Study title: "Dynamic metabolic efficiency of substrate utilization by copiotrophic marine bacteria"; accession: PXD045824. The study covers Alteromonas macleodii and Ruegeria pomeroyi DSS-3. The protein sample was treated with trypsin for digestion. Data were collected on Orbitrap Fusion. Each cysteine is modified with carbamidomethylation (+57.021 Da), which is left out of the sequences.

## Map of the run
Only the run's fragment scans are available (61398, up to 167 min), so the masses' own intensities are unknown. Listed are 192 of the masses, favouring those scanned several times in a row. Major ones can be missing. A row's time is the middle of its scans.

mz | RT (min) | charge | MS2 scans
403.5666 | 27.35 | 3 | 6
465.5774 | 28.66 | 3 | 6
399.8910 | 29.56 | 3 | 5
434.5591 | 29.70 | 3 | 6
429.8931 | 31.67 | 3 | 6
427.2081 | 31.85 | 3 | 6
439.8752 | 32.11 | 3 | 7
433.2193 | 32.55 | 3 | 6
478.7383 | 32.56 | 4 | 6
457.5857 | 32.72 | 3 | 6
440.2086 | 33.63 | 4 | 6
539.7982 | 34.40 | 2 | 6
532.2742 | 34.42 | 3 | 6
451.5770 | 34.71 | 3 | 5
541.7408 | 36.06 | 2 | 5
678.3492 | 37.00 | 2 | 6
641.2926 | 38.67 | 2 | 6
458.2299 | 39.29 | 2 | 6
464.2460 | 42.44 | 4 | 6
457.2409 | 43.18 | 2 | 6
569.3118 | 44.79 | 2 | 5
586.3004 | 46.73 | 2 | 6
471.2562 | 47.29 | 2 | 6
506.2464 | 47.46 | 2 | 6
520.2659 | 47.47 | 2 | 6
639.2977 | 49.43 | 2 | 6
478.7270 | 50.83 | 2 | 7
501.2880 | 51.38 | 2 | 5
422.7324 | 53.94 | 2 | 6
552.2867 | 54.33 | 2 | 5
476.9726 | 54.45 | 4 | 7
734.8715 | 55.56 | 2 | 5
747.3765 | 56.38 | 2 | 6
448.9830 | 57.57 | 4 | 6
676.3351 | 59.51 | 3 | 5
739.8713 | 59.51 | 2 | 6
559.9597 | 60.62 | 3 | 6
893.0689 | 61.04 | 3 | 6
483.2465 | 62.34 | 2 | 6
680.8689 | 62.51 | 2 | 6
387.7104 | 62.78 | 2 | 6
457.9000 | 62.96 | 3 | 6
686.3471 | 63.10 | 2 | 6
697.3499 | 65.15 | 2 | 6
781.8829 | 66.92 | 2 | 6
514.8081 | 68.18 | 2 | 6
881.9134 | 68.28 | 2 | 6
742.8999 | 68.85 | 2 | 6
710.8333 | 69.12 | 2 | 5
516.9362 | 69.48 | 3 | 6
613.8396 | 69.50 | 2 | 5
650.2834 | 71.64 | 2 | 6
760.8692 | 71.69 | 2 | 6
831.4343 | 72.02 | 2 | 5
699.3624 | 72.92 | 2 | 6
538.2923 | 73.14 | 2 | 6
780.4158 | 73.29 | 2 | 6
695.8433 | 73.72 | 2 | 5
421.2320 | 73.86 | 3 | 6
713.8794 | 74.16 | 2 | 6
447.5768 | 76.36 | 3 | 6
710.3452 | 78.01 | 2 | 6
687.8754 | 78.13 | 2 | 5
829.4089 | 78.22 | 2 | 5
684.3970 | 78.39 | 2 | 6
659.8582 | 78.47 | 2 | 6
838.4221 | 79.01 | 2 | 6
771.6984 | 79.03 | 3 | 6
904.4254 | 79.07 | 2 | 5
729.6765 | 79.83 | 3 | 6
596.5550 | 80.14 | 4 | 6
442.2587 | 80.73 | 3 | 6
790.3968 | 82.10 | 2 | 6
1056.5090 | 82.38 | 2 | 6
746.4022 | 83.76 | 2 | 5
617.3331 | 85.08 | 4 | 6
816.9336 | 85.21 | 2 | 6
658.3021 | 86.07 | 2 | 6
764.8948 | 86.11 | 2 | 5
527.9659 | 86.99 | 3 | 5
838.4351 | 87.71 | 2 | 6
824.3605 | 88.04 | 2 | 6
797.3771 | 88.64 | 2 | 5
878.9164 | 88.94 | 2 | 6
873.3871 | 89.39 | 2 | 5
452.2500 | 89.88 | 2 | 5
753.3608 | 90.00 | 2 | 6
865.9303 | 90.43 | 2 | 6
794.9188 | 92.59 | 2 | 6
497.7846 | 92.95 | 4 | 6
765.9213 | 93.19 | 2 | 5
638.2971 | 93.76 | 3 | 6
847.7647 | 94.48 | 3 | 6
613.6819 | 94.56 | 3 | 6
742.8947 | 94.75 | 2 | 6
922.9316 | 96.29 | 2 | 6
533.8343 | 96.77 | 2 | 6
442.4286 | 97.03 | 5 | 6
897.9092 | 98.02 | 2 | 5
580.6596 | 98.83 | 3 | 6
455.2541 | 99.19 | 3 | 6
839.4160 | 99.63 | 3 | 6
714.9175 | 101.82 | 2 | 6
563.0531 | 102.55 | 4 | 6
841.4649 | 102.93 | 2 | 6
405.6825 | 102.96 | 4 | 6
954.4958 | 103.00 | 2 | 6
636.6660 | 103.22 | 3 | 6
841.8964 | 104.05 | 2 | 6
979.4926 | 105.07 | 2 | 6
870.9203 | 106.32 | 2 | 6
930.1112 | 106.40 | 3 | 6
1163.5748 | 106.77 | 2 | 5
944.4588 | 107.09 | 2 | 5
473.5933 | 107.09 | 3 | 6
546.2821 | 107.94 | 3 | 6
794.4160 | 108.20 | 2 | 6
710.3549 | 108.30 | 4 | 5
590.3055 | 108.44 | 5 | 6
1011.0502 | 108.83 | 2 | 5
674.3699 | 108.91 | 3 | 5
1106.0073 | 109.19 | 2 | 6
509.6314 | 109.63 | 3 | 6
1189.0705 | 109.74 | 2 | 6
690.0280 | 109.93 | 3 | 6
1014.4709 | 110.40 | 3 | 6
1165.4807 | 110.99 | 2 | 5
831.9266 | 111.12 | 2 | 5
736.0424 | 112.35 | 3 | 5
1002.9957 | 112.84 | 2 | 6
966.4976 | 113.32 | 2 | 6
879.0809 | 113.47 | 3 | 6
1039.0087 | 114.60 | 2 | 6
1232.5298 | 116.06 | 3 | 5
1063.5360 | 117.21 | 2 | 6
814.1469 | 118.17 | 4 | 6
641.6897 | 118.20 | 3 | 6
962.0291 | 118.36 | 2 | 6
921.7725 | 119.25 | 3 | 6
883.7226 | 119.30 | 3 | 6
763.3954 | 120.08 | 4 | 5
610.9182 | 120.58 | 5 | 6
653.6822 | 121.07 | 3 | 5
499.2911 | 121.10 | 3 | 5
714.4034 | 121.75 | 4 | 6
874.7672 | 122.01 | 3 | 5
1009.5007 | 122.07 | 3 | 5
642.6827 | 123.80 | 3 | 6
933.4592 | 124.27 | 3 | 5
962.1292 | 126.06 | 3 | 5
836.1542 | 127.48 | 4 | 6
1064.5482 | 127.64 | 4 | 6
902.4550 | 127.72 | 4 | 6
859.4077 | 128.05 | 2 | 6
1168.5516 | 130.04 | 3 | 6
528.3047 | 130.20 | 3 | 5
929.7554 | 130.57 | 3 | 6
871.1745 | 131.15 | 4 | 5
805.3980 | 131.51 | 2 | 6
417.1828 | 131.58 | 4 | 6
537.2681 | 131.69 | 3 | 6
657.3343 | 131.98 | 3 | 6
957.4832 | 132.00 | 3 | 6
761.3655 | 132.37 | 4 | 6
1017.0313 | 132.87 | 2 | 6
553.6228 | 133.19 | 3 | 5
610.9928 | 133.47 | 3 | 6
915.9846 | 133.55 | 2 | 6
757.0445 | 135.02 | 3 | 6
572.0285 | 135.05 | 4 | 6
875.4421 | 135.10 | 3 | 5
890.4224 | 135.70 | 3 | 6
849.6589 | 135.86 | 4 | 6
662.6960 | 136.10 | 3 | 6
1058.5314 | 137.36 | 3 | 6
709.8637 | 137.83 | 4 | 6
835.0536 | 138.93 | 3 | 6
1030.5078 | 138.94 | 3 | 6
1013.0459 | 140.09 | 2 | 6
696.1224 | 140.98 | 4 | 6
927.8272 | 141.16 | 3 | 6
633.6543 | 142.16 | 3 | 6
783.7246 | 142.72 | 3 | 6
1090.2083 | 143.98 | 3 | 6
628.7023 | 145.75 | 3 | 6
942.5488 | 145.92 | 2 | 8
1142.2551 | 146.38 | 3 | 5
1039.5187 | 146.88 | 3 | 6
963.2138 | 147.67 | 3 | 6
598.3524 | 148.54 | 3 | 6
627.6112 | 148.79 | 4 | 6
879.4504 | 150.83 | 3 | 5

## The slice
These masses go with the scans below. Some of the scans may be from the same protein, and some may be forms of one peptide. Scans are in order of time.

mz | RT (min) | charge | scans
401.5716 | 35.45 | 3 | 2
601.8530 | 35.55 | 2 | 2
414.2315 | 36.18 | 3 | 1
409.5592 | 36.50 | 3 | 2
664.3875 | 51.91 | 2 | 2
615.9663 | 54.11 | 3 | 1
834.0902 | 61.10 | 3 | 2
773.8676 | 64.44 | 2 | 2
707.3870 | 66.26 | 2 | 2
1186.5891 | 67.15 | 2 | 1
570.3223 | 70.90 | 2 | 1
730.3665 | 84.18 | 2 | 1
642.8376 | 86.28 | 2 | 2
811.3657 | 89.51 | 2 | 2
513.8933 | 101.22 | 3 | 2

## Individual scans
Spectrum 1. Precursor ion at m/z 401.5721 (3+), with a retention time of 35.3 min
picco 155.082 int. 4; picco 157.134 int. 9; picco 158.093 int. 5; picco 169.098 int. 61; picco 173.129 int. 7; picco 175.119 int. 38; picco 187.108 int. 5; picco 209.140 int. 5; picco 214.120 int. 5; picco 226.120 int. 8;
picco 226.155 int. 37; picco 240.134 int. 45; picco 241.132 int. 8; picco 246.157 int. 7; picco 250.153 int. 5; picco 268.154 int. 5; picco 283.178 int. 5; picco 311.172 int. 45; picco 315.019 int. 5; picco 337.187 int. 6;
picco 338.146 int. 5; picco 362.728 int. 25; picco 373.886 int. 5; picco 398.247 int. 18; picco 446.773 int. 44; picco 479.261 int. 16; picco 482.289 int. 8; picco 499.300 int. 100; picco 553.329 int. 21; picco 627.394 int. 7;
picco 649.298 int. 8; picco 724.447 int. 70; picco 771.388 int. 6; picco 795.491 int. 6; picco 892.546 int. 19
Possible peptides:
#1 PAAAPAPKPQVR - 99%
From: Sporulation related protein (SPO2925, Q5LPC3)
Matched peaks:
175.119,y1
499.300,y4
250.153,y4 2+
627.394,y5
724.447,y6
362.728,y6 2+
795.491,y7
398.247,y7 2+
892.546,y8
446.773,y8 2+
482.289,y9 2+
553.329,y11 2+
169.098,b2
240.134,b3
311.172,b4
479.261,b6
158.093,y1-NH3
283.178,a4
214.120,internal AAA
226.120,internal PQ
226.155,internal PK
337.187,internal APAP

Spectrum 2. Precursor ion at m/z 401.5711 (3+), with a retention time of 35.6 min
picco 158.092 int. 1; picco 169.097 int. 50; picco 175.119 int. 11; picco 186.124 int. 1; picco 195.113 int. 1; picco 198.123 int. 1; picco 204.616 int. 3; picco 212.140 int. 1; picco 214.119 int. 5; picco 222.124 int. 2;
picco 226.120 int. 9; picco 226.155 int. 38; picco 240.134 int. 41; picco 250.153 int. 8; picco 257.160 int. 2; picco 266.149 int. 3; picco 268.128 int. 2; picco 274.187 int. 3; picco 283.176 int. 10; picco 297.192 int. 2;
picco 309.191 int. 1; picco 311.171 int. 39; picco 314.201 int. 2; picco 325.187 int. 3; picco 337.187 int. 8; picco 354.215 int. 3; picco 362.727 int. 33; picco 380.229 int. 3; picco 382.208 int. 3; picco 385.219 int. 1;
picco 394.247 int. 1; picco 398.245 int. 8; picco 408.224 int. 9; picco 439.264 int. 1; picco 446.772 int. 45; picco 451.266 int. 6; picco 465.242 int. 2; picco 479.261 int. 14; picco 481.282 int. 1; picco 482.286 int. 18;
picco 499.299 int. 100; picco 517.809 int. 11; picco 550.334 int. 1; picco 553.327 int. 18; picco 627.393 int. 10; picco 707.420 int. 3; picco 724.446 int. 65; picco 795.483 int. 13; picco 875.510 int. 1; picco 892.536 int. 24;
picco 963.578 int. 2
The same precursor as scan 1 and at about the same time. Shared peaks include that scan's y6, y6 2+, y7, y7 2+, y8, y8 2+, y9 2+ and y11 2+.
Possible peptides:
#1 PAAAPAPKPQVR - 99%
From: Sporulation related protein (SPO2925, Q5LPC3)
Matched peaks:
175.119,y1
274.187,y2
499.299,y4
250.153,y4 2+
627.393,y5
314.201,y5 2+
724.446,y6
362.727,y6 2+
795.483,y7
398.245,y7 2+
892.536,y8
446.772,y8 2+
963.578,y9
482.286,y9 2+
517.809,y10 2+
553.327,y11 2+
169.097,b2
240.134,b3
311.171,b4
408.224,b5
479.261,b6
158.092,y1-NH3
257.160,y2-NH3
385.219,y3-NH3
707.420,y6-NH3
354.215,y6-NH3 2+
875.510,y8-NH3
222.124,b3-H2O
212.140,a3
283.176,a4
380.229,a5
451.266,a6
198.123,internal PQ-CO
214.119,internal AAA
226.120,internal PQ
226.155,internal PK
266.149,internal PAP
297.192,internal APK
325.187,internal PQV
337.187,internal APAP
394.247,internal PAPK
550.334,internal PKPQV

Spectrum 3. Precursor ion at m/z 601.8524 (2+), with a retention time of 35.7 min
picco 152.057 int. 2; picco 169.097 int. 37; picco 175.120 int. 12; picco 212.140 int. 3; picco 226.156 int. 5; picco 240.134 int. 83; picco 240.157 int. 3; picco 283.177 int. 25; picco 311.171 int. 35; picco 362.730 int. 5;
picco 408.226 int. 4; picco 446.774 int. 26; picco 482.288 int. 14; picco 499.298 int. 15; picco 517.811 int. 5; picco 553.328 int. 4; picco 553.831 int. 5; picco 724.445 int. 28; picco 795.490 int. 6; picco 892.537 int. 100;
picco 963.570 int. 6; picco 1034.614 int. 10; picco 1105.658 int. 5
Same neutral mass as scan 2, at another charge and at about the same time. Shared peaks include that scan's y6 2+, y7, y8, y8 2+, y9, y9 2+, y10 2+ and y11 2+.
Possible peptides:
#1 PAAAPAPKPQVR - 99%
From: Sporulation related protein (SPO2925, Q5LPC3)
Matched peaks:
175.120,y1
499.298,y4
724.445,y6
362.730,y6 2+
795.490,y7
892.537,y8
446.774,y8 2+
963.570,y9
482.288,y9 2+
1034.614,y10
517.811,y10 2+
1105.658,y11
553.328,y11 2+
169.097,b2
240.134,b3
311.171,b4
408.226,b5
212.140,a3
283.177,a4
226.156,internal PK
553.831,y11 2+ M+1

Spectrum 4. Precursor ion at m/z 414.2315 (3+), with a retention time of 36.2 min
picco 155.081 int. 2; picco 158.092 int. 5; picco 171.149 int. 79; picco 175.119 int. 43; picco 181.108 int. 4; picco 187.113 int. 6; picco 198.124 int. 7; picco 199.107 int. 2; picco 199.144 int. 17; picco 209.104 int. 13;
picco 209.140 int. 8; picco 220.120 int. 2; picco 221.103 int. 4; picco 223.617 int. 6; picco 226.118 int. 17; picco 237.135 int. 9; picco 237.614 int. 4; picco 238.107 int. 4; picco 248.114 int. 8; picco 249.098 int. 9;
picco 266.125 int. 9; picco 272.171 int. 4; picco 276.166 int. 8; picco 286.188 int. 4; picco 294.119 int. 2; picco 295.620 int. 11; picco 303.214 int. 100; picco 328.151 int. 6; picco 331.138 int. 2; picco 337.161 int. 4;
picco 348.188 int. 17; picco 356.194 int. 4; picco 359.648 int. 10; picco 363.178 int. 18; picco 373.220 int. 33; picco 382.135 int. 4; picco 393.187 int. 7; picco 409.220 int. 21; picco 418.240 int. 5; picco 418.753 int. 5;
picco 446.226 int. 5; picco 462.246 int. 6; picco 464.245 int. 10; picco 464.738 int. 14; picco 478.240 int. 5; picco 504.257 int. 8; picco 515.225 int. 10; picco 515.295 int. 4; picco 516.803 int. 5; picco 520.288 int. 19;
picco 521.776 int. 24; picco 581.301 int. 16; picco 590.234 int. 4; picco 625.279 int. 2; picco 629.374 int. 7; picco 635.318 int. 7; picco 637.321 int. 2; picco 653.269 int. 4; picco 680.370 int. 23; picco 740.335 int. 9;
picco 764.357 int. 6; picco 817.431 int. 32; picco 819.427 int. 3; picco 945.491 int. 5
Possible peptides:
#1 VVPQHVYDKR - 99%
From: Sporulation related protein (SPO2925, Q5LPC3)
Matched peaks:
175.119,y1
303.214,y2
418.240,y3
581.301,y4
680.370,y5
817.431,y6
409.220,y6 2+
945.491,y7
521.776,y8 2+
348.188,y8 3+
199.144,b2
158.092,y1-NH3
286.188,y2-NH3
464.245,y7-H2O 2+
464.738,y7-NH3 2+
171.149,a2
198.124,internal PQ-CO
209.140,internal HV-CO
226.118,internal PQ
237.135,internal HV
363.178,internal PQH
462.246,internal VPQH
515.225,internal HVYD
740.335,internal PQHVYD
Probable second peptide in the scan: GAHAHEDFPTR (3+, m/z 413.19): b3 266.125, y2 276.166, b4 337.161, y3 373.220, y4 520.288, y5 635.318, y6 764.357

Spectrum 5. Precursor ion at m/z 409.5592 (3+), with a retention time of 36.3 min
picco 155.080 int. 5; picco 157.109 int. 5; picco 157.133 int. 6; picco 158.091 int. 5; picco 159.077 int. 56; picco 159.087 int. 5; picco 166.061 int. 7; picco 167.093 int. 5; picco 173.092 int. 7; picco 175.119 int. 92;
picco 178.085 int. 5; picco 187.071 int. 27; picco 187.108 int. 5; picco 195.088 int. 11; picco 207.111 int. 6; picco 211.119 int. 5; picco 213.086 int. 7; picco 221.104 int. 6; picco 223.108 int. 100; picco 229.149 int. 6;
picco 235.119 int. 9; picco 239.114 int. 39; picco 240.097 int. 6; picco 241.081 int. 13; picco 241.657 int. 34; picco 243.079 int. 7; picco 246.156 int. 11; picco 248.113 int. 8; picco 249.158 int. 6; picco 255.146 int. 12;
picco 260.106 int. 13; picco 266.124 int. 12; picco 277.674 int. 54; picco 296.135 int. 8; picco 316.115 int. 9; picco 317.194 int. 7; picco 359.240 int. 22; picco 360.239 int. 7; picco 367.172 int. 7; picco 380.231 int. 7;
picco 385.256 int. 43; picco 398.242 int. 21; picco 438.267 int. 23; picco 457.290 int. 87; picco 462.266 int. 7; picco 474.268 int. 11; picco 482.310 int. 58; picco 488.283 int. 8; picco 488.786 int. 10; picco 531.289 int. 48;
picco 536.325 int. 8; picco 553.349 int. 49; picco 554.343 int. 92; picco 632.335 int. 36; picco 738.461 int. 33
Possible peptides:
#1 SYTHGAKPPLR - 95%
From: Sporulation related protein (SPO2925, Q5LPC3)
Matched peaks:
175.119,y1
385.256,y3
482.310,y4
241.657,y4 2+
738.461,y7
438.267,y8 2+
488.786,y9 2+
157.109,y1-H2O
158.091,y1-NH3
223.108,a2
266.124,internal HGA
296.135,internal THG
367.172,internal THGA

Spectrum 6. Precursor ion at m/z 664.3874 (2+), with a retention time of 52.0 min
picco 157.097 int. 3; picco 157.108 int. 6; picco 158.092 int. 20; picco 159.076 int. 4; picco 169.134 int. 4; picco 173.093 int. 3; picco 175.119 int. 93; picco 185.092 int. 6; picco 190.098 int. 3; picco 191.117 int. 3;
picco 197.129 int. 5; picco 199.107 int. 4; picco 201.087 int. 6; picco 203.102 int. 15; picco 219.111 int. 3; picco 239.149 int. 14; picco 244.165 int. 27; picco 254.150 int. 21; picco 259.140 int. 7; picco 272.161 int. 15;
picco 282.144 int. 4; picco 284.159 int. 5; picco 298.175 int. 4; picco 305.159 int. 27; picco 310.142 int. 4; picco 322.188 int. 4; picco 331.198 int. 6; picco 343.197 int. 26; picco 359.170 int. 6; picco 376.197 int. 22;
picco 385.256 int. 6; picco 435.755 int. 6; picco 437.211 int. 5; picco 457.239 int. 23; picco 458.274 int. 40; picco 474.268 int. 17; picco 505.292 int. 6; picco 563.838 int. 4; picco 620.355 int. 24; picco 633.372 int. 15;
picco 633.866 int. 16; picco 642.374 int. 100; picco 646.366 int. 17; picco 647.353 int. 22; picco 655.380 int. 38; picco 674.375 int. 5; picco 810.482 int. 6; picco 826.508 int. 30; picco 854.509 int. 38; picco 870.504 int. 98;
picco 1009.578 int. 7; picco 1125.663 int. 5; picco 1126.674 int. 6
Possible peptides:
#1 TTVRPVTVPTTR - 90%
From: Sporulation related protein (SPO2925, Q5LPC3)
Matched peaks:
175.119,y1
474.268,y4
674.375,y6
870.504,y8
435.755,y8 2+
1125.663,y10
203.102,b2
458.274,b4
854.509,b8
157.108,y1-H2O
158.092,y1-NH3
259.140,y2-NH3
457.239,y4-NH3
1009.578,y9-NH3
505.292,y9-NH3 2+
185.092,b2-H2O
284.159,b3-H2O
826.508,a8
655.380,p-H2O 2+
169.134,internal PV-CO
197.129,internal PV
199.107,internal PT
298.175,internal PVT
1126.674,y10 M+1

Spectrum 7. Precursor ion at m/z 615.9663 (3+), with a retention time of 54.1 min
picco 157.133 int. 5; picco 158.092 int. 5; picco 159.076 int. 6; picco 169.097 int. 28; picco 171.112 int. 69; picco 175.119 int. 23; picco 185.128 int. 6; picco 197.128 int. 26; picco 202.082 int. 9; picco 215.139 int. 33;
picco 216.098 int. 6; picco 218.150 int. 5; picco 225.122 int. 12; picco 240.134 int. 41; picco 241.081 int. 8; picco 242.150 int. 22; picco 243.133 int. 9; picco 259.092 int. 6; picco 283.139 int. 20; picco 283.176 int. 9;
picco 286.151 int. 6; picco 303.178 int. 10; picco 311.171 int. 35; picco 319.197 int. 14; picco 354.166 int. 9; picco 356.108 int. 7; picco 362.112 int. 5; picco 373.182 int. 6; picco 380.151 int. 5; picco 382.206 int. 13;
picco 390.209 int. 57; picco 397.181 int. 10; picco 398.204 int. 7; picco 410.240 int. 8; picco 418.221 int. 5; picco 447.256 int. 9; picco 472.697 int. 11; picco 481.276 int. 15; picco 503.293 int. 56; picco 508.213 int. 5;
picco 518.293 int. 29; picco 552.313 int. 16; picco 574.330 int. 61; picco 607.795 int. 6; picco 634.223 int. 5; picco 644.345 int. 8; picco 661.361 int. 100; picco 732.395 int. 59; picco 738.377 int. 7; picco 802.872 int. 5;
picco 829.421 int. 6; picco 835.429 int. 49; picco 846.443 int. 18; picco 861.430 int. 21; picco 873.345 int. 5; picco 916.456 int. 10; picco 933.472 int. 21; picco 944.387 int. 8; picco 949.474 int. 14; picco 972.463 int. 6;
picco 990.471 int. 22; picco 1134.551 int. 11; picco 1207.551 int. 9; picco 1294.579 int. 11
Possible peptides:
#1 AVAPAAASGGCSNASALSQR - 99%
From: Sporulation related protein (SPO2925, Q5LPC3)
Matched peaks:
175.119,y1
303.178,y2
390.209,y3
503.293,y4
574.330,y5
661.361,y6
732.395,y7
846.443,y8
933.472,y9
1207.551,y12
1294.579,y13
802.872,y17 2+
171.112,b2
242.150,b3
410.240,b5
481.276,b6
552.313,b7
158.092,y1-NH3
286.151,y2-NH3
373.182,y3-NH3
829.421,y8-NH3
157.133,internal AL-CO
159.076,internal AS
169.097,internal AP
185.128,internal AL
202.082,internal SN
216.098,internal SQ
240.134,internal APA
311.171,internal APAA
362.112,internal CSN
398.204,internal PAAAS
Probable second peptide in the scan: ELEEDVAQTAK (2+, m/z 616.80): y2 218.150, b2 243.133, y3 319.197, y4 447.256, y5 518.293, y8 861.430, y9 990.471

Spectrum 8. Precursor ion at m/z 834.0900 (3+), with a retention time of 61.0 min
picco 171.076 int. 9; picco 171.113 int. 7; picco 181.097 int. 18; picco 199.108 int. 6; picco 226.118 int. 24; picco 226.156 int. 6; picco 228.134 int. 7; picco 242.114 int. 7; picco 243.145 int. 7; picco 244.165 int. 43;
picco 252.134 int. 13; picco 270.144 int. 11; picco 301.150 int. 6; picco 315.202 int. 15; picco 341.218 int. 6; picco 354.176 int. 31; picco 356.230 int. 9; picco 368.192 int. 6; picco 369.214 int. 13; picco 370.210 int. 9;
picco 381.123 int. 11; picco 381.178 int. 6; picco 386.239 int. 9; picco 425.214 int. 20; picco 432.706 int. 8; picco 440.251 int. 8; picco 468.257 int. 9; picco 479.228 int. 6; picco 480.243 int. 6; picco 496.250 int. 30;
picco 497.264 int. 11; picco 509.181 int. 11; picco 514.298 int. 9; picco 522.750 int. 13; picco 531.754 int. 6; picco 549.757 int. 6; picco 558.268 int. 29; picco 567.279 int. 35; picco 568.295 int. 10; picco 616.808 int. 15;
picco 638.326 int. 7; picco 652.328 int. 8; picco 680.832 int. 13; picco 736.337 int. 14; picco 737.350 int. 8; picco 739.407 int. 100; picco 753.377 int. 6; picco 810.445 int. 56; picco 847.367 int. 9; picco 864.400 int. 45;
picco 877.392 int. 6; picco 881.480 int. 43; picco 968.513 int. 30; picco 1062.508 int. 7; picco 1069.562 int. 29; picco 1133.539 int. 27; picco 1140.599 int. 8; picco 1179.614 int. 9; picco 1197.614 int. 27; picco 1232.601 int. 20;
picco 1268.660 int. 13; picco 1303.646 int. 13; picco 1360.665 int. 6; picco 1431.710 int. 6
Possible peptides:
#1 KQVCGYQPTAVAGATSAAPQQAAPK - 99%
From: Sporulation related protein (SPO2925, Q5LPC3)
Matched peaks:
244.165,y2
315.202,y3
386.239,y4
514.298,y5
739.407,y7
370.210,y7 2+
810.445,y8
881.480,y9
968.513,y10
1069.562,y11
1140.599,y12
1197.614,y13
1268.660,y14
356.230,b3
736.337,b6
864.400,b7
432.706,b7 2+
1062.508,b9
531.754,b9 2+
1133.539,b10
567.279,b10 2+
1232.601,b11
616.808,b11 2+
1303.646,b12
652.328,b12 2+
1360.665,b13
680.832,b13 2+
1431.710,b14
226.156,y2-H2O
369.214,y4-NH3
1179.614,y13-H2O
847.367,b7-NH3
522.750,b9-H2O 2+
558.268,b10-H2O 2+
171.113,internal AV
181.097,internal PT-H2O
199.108,internal PT
226.118,internal QP
228.134,internal QV
252.134,internal PTA-H2O
270.144,internal PTA
301.150,internal AGAT
354.176,internal PQQ
368.192,internal AAPQ
381.123,internal CGY
425.214,internal APQQ
440.251,internal PTAVA
496.250,internal PQQAA
509.181,internal CGYQ

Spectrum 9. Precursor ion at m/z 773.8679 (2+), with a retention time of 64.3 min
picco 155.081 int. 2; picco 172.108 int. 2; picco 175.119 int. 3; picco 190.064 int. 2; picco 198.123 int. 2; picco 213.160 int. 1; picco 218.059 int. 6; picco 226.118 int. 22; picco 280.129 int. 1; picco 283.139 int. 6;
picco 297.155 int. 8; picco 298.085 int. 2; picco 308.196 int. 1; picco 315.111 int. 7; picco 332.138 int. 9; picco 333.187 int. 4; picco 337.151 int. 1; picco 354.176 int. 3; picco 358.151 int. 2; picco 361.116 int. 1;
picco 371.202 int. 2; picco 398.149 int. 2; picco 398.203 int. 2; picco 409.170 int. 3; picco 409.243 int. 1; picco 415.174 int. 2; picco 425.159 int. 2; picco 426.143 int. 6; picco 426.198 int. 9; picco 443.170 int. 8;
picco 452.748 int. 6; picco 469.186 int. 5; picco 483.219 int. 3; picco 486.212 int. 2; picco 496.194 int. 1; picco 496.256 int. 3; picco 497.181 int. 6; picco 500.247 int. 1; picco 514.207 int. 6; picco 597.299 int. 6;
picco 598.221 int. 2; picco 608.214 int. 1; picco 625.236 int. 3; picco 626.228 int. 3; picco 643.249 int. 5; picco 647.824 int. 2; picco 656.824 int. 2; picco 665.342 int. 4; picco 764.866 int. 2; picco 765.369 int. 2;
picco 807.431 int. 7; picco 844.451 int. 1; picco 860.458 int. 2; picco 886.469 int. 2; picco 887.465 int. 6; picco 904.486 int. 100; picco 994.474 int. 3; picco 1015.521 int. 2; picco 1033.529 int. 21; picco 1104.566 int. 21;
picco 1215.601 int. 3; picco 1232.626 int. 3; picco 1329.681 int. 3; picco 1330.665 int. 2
Possible peptides:
#1 CGPQAEPPITYGTR - 99%
From: Sporulation related protein (SPO2925, Q5LPC3)
Matched peaks:
175.119,y1
333.187,y3
597.299,y5
807.431,y7
904.486,y8
452.748,y8 2+
1033.529,y9
1104.566,y10
1232.626,y11
1329.681,y12
665.342,y12 2+
218.059,b2
315.111,b3
443.170,b4
514.207,b5
643.249,b6
886.469,y8-H2O
887.465,y8-NH3
1015.521,y9-H2O
1215.601,y11-NH3
656.824,y12-NH3 2+
425.159,b4-H2O
426.143,b4-NH3
496.194,b5-H2O
497.181,b5-NH3
625.236,b6-H2O
626.228,b6-NH3
190.064,a2
415.174,a4
486.212,a5
764.866,p-H2O 2+
155.081,internal GP
198.123,internal PQ-CO
226.118,internal PQ
283.139,internal GPQ
297.155,internal PQA
308.196,internal PPI
354.176,internal GPQA
409.243,internal PPIT
426.198,internal PQAE
765.369,p-H2O 2+ M+1

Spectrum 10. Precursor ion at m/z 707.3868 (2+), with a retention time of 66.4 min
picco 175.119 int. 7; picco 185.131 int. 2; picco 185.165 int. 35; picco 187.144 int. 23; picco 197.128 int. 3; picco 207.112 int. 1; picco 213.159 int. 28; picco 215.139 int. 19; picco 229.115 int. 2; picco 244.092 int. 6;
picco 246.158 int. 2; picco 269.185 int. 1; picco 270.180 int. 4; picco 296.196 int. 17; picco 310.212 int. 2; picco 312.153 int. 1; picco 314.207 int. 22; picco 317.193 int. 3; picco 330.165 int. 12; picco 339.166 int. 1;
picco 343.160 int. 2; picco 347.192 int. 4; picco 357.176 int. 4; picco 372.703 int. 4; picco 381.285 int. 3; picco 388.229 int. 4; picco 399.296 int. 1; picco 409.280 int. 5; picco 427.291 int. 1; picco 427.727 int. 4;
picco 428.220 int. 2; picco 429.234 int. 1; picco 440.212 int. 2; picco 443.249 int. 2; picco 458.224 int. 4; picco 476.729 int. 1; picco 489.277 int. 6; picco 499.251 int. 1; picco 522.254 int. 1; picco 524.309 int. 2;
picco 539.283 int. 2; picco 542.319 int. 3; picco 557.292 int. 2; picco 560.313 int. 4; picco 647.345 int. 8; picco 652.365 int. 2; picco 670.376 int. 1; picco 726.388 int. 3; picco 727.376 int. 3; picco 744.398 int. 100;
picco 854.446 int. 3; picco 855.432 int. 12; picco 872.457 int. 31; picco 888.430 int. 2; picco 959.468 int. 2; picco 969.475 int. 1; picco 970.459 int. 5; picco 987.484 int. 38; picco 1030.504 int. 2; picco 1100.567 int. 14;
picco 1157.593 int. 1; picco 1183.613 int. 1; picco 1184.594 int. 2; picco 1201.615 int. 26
Possible peptides:
#1 VITLDQPSATAAAR - 99%
From: Sporulation related protein (SPO2925, Q5LPC3)
Matched peaks:
175.119,y1
246.158,y2
317.193,y3
388.229,y4
489.277,y5
560.313,y6
647.345,y7
744.398,y8
372.703,y8 2+
872.457,y9
987.484,y10
1100.567,y11
1201.615,y12
213.159,b2
314.207,b3
427.291,b4
542.319,b5
670.376,b6
726.388,y8-H2O
727.376,y8-NH3
855.432,y9-NH3
427.727,y9-H2O 2+
428.220,y9-NH3 2+
969.475,y10-H2O
970.459,y10-NH3
1183.613,y12-H2O
1184.594,y12-NH3
296.196,b3-H2O
409.280,b4-H2O
524.309,b5-H2O
652.365,b6-H2O
185.165,a2
399.296,a4
187.144,internal IT-CO
197.128,internal IT-H2O
215.139,internal IT
244.092,internal DQ
312.153,internal TLD-H2O
330.165,internal TLD
357.176,internal LDQ
443.249,internal ITLD
458.224,internal TLDQ
499.251,internal PSATAA

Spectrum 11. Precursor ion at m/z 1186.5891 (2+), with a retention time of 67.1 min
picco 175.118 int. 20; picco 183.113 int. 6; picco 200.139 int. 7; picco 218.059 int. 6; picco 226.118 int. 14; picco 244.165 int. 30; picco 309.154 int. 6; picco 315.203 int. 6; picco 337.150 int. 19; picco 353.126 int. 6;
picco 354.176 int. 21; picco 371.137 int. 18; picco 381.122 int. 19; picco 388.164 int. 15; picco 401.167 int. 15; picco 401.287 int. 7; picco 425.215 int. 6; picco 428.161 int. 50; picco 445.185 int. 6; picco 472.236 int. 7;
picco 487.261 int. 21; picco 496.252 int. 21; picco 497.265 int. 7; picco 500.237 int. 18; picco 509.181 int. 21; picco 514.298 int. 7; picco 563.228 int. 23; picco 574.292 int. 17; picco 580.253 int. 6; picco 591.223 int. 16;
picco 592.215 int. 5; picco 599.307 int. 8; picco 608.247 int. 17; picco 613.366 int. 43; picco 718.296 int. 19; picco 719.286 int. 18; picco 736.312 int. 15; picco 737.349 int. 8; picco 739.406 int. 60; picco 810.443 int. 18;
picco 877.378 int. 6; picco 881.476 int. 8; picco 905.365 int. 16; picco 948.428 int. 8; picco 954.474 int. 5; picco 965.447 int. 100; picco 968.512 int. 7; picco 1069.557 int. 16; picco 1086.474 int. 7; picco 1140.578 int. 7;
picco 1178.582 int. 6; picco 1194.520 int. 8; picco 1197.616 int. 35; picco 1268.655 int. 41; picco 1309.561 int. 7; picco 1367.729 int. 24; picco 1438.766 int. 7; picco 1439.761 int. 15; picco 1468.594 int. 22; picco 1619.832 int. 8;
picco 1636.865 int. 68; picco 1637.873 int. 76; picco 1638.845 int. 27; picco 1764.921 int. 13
Relative to scan 8, this peptide measures about 128.08 Da lighter. The peaks in common include that scan's y5, y7, y8, y9, y10, y11, y13 and y14. Moved by the same mass: scan 8's b6 to 608.247 (b5 here), b7 to 736.312 (b6 here).
Possible peptides:
#1 QVCGYQPTAVAGATSAAPQQAAPK - 99%
From: Sporulation related protein (SPO2925, Q5LPC3)
Matched peaks:
244.165,y2
315.203,y3
514.298,y5
739.406,y7
810.443,y8
881.476,y9
968.512,y10
1069.557,y11
1197.616,y13
599.307,y13 2+
1268.655,y14
1367.729,y15
1438.766,y16
1636.865,y18
1764.921,y19
388.164,b3
445.185,b4
608.247,b5
736.312,b6
497.265,y5-NH3
1619.832,y18-NH3
371.137,b3-NH3
428.161,b4-NH3
591.223,b5-NH3
718.296,b6-H2O
719.286,b6-NH3
200.139,a2
580.253,a5
218.059,internal CG
226.118,internal QP
354.176,internal PQQ
381.122,internal CGY
425.215,internal APQQ
496.252,internal PQQAA
509.181,internal CGYQ
1637.873,y18 M+1

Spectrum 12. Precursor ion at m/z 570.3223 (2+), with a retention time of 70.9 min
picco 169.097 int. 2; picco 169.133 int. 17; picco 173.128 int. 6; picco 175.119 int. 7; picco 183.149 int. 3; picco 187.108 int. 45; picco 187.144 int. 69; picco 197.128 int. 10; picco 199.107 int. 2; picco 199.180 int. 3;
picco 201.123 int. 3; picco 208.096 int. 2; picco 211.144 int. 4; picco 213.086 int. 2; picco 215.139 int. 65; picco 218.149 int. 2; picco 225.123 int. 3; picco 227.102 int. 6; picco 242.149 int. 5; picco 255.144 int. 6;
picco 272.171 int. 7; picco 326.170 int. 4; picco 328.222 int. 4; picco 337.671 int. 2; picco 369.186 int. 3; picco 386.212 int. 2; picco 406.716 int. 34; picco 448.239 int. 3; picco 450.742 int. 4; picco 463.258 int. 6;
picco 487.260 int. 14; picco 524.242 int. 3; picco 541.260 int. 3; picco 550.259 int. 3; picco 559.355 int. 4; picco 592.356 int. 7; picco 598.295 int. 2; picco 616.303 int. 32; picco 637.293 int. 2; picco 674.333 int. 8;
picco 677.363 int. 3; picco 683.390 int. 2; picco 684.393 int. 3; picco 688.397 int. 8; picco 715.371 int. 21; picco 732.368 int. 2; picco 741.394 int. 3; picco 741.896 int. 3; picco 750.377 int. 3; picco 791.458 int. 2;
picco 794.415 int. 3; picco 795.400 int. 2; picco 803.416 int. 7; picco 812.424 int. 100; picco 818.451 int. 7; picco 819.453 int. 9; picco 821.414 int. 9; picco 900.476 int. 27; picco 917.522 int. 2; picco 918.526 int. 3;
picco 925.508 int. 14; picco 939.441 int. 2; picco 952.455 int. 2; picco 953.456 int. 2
Possible peptides:
#1 TLLPVETNPR - 99%
From: Sporulation related protein (SPO2925, Q5LPC3)
Matched peaks:
175.119,y1
272.171,y2
386.212,y3
487.260,y4
616.303,y5
715.371,y6
812.424,y7
406.716,y7 2+
925.508,y8
463.258,y8 2+
215.139,b2
328.222,b3
255.144,y2-NH3
369.186,y3-NH3
598.295,y5-H2O
794.415,y7-H2O
795.400,y7-NH3
197.128,b2-H2O
187.144,a2
183.149,internal LP-CO
211.144,internal LP
326.170,internal PVE
541.260,internal PVETN

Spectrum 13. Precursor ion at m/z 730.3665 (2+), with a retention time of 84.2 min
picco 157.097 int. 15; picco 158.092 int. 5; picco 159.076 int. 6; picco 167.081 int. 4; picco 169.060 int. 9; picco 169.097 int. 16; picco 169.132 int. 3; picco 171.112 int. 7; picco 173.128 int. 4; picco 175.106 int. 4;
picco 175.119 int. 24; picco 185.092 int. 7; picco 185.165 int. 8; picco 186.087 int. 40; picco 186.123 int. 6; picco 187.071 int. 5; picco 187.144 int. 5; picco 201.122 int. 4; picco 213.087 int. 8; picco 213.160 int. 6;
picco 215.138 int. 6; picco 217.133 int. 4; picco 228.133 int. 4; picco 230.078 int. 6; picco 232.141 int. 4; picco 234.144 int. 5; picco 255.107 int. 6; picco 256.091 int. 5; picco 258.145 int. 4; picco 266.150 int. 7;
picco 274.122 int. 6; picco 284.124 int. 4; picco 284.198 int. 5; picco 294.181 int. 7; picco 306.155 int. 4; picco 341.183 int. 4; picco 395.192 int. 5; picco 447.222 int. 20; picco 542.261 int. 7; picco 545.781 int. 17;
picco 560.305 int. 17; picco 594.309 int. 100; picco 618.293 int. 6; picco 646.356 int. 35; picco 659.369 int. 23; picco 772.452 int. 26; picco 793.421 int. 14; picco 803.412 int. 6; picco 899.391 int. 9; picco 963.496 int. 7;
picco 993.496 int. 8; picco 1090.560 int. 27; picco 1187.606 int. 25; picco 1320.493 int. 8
Possible peptides:
#1 NASPPAEFPPASFK - 99%
From: Sporulation related protein (SPO2925, Q5LPC3)
Matched peaks:
294.181,y2
646.356,y6
793.421,y7
993.496,y9
1090.560,y10
545.781,y10 2+
1187.606,y11
594.309,y11 2+
186.087,b2
169.060,b2-NH3
255.107,b3-H2O
256.091,b3-NH3
158.092,a2
157.097,internal SP-CO
167.081,internal SP-H2O
169.097,internal PA
185.092,internal SP
266.150,internal PPA
395.192,internal PPAE
542.261,internal PPAEF
Probable second peptide in the scan: ASFTPHM(ox)DMGDNVIVINADK (3+, m/z 731.01): b2 159.076, y4 447.222, y5 560.305, y6 659.369, y7 772.452, b12 1320.493

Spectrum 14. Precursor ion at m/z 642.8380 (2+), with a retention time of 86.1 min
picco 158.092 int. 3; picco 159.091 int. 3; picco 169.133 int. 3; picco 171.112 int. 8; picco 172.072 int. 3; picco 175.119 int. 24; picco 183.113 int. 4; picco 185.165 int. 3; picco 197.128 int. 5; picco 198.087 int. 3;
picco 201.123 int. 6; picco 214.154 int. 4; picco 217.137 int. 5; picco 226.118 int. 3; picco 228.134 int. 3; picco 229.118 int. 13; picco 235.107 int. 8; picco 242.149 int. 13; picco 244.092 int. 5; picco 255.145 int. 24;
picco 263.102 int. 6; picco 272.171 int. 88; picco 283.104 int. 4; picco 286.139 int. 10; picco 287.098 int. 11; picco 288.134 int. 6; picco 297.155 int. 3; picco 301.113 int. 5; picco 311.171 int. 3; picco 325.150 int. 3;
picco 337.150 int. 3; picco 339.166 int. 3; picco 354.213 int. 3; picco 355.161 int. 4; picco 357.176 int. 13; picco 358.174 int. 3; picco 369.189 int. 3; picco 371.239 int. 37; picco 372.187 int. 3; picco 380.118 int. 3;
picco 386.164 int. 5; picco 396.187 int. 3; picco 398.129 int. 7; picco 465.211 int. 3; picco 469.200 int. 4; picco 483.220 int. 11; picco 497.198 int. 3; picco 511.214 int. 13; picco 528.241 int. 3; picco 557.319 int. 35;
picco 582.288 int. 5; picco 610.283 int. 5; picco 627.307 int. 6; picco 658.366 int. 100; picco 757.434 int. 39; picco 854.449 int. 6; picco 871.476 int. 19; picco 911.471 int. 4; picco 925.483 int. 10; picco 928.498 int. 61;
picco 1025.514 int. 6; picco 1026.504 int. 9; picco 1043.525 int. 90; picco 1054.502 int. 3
Possible peptides:
#1 AGIDGNVTWVPR - 99%
From: Sporulation related protein (SPO2925, Q5LPC3)
Matched peaks:
175.119,y1
272.171,y2
371.239,y3
557.319,y4
658.366,y5
757.434,y6
871.476,y7
928.498,y8
1043.525,y9
242.149,b3
357.176,b4
528.241,b6
627.307,b7
158.092,y1-NH3
255.145,y2-NH3
354.213,y3-NH3
854.449,y7-NH3
911.471,y8-NH3
1025.514,y9-H2O
1026.504,y9-NH3
339.166,b4-H2O
396.187,b5-H2O
511.214,b6-NH3
610.283,b7-NH3
214.154,a3
169.133,internal VP-CO
171.112,internal GI
172.072,internal GN
183.113,internal VT-H2O
197.128,internal VP
201.123,internal VT
229.118,internal ID
286.139,internal GID
287.098,internal DGN
288.134,internal TW
372.187,internal GNVT
386.164,internal DGNV
159.091,immonium W

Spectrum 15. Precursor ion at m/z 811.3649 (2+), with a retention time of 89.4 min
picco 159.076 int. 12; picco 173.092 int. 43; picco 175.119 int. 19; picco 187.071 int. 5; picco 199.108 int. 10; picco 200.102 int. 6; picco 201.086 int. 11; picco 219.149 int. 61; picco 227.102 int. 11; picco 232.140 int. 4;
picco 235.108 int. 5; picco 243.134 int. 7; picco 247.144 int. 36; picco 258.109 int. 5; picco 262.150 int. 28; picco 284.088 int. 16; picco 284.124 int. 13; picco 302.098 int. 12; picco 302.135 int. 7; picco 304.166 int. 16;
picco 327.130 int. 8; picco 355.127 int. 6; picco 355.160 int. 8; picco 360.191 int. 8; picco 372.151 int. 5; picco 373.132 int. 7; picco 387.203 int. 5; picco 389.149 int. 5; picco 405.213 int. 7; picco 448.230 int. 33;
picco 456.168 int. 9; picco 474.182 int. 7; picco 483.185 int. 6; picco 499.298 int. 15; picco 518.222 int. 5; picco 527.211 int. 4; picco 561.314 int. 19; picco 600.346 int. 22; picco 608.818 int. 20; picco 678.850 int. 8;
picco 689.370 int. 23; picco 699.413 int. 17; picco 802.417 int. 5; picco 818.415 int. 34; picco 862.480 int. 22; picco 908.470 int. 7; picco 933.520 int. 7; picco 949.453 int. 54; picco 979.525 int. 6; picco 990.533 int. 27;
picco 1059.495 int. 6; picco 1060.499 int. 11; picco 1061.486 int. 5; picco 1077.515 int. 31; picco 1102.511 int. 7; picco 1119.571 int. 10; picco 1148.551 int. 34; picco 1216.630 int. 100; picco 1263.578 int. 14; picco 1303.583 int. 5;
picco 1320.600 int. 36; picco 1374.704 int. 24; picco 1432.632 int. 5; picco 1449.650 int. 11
Possible peptides:
#1 TAEGDAQMEQLWSR - 99%
From: Sporulation related protein (SPO2925, Q5LPC3)
Matched peaks:
175.119,y1
262.150,y2
448.230,y3
561.314,y4
689.370,y5
818.415,y6
949.453,y7
1077.515,y8
1148.551,y9
1263.578,y10
1320.600,y11
1449.650,y12
173.092,b2
302.135,b3
474.182,b5
1059.495,y8-H2O
1303.583,y11-NH3
284.124,b3-H2O
456.168,b5-H2O
527.211,b6-H2O
159.076,internal EG-CO
187.071,internal EG
200.102,internal AQ
201.086,internal AE
258.109,internal EQ
284.088,internal EGD-H2O
302.098,internal EGD
372.151,internal GDAQ
373.132,internal AEGD
387.203,internal LWS
389.149,internal QME
Probable second peptide in the scan: FVGTPEGAYVTGPLGR (2+, m/z 810.92): y2 232.140, b2 247.144, b3 304.166, b4 405.213, y5 499.298, y6 600.346, y7 699.413, y8 862.480, y9 933.520, y10 990.533, y11 1119.571, y12 1216.630, y14 1374.704

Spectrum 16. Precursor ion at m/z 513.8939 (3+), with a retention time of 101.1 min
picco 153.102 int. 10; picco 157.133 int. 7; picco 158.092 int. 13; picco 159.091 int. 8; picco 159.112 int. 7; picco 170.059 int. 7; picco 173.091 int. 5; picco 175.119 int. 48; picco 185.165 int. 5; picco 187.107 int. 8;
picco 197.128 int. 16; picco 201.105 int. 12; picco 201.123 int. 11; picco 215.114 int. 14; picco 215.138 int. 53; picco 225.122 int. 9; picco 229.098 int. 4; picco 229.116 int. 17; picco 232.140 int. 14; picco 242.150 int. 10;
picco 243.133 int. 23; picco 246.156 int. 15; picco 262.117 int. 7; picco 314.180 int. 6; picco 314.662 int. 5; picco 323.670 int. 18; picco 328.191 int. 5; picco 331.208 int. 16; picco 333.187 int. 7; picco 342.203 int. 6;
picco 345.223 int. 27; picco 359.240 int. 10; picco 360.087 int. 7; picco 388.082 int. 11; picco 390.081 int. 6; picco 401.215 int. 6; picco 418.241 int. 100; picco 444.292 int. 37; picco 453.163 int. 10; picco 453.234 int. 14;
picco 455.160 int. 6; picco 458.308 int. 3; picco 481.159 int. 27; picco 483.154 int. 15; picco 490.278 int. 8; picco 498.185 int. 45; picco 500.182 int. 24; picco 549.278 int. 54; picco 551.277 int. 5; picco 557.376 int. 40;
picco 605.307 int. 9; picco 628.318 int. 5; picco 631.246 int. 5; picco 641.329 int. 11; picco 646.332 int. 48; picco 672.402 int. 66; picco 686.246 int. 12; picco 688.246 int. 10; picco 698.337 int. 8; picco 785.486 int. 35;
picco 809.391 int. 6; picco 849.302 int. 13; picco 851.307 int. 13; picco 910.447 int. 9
Possible peptides: unassigned
Seems to contain ions of: ELIDLVVAR (2+, m/z 514.31): y1 175.119, b2 243.133, y2 246.156, y3 345.223, y4 444.292, y5 557.376, y6 672.402, y7 785.486

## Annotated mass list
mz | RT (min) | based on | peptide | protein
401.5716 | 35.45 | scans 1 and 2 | PAAAPAPKPQVR | Sporulation related protein (Q5LPC3)
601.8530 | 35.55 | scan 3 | PAAAPAPKPQVR | Sporulation related protein (Q5LPC3)
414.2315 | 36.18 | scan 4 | VVPQHVYDKR | Sporulation related protein (Q5LPC3)
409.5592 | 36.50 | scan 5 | SYTHGAKPPLR | Sporulation related protein (Q5LPC3)
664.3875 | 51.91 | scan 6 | TTVRPVTVPTTR | Sporulation related protein (Q5LPC3)
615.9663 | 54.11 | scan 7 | AVAPAAASGGCSNASALSQR | Sporulation related protein (Q5LPC3)
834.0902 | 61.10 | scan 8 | KQVCGYQPTAVAGATSAAPQQAAPK | Sporulation related protein (Q5LPC3)
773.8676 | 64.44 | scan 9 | CGPQAEPPITYGTR | Sporulation related protein (Q5LPC3)
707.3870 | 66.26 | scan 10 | VITLDQPSATAAAR | Sporulation related protein (Q5LPC3)
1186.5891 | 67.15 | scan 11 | QVCGYQPTAVAGATSAAPQQAAPK | Sporulation related protein (Q5LPC3)
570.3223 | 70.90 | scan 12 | TLLPVETNPR | Sporulation related protein (Q5LPC3)
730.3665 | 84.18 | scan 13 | NASPPAEFPPASFK | Sporulation related protein (Q5LPC3)
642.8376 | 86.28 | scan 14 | AGIDGNVTWVPR | Sporulation related protein (Q5LPC3)
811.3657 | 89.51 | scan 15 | TAEGDAQMEQLWSR | Sporulation related protein (Q5LPC3)
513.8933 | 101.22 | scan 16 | not assigned | -

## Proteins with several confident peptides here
- Scans 1, 2, 3, 4, 5, 6, 7, 8, 9, 10, 11, 12, 13, 14 and 15: 13 peptides of Sporulation related protein (SPO2925, Q5LPC3). These scans cover residues 28-41, 56-67, 73-111, 120-131, 148-159, 185-204, 213-226, 246-255, 318-331, 336-345 and 355-365 of its 386 residues.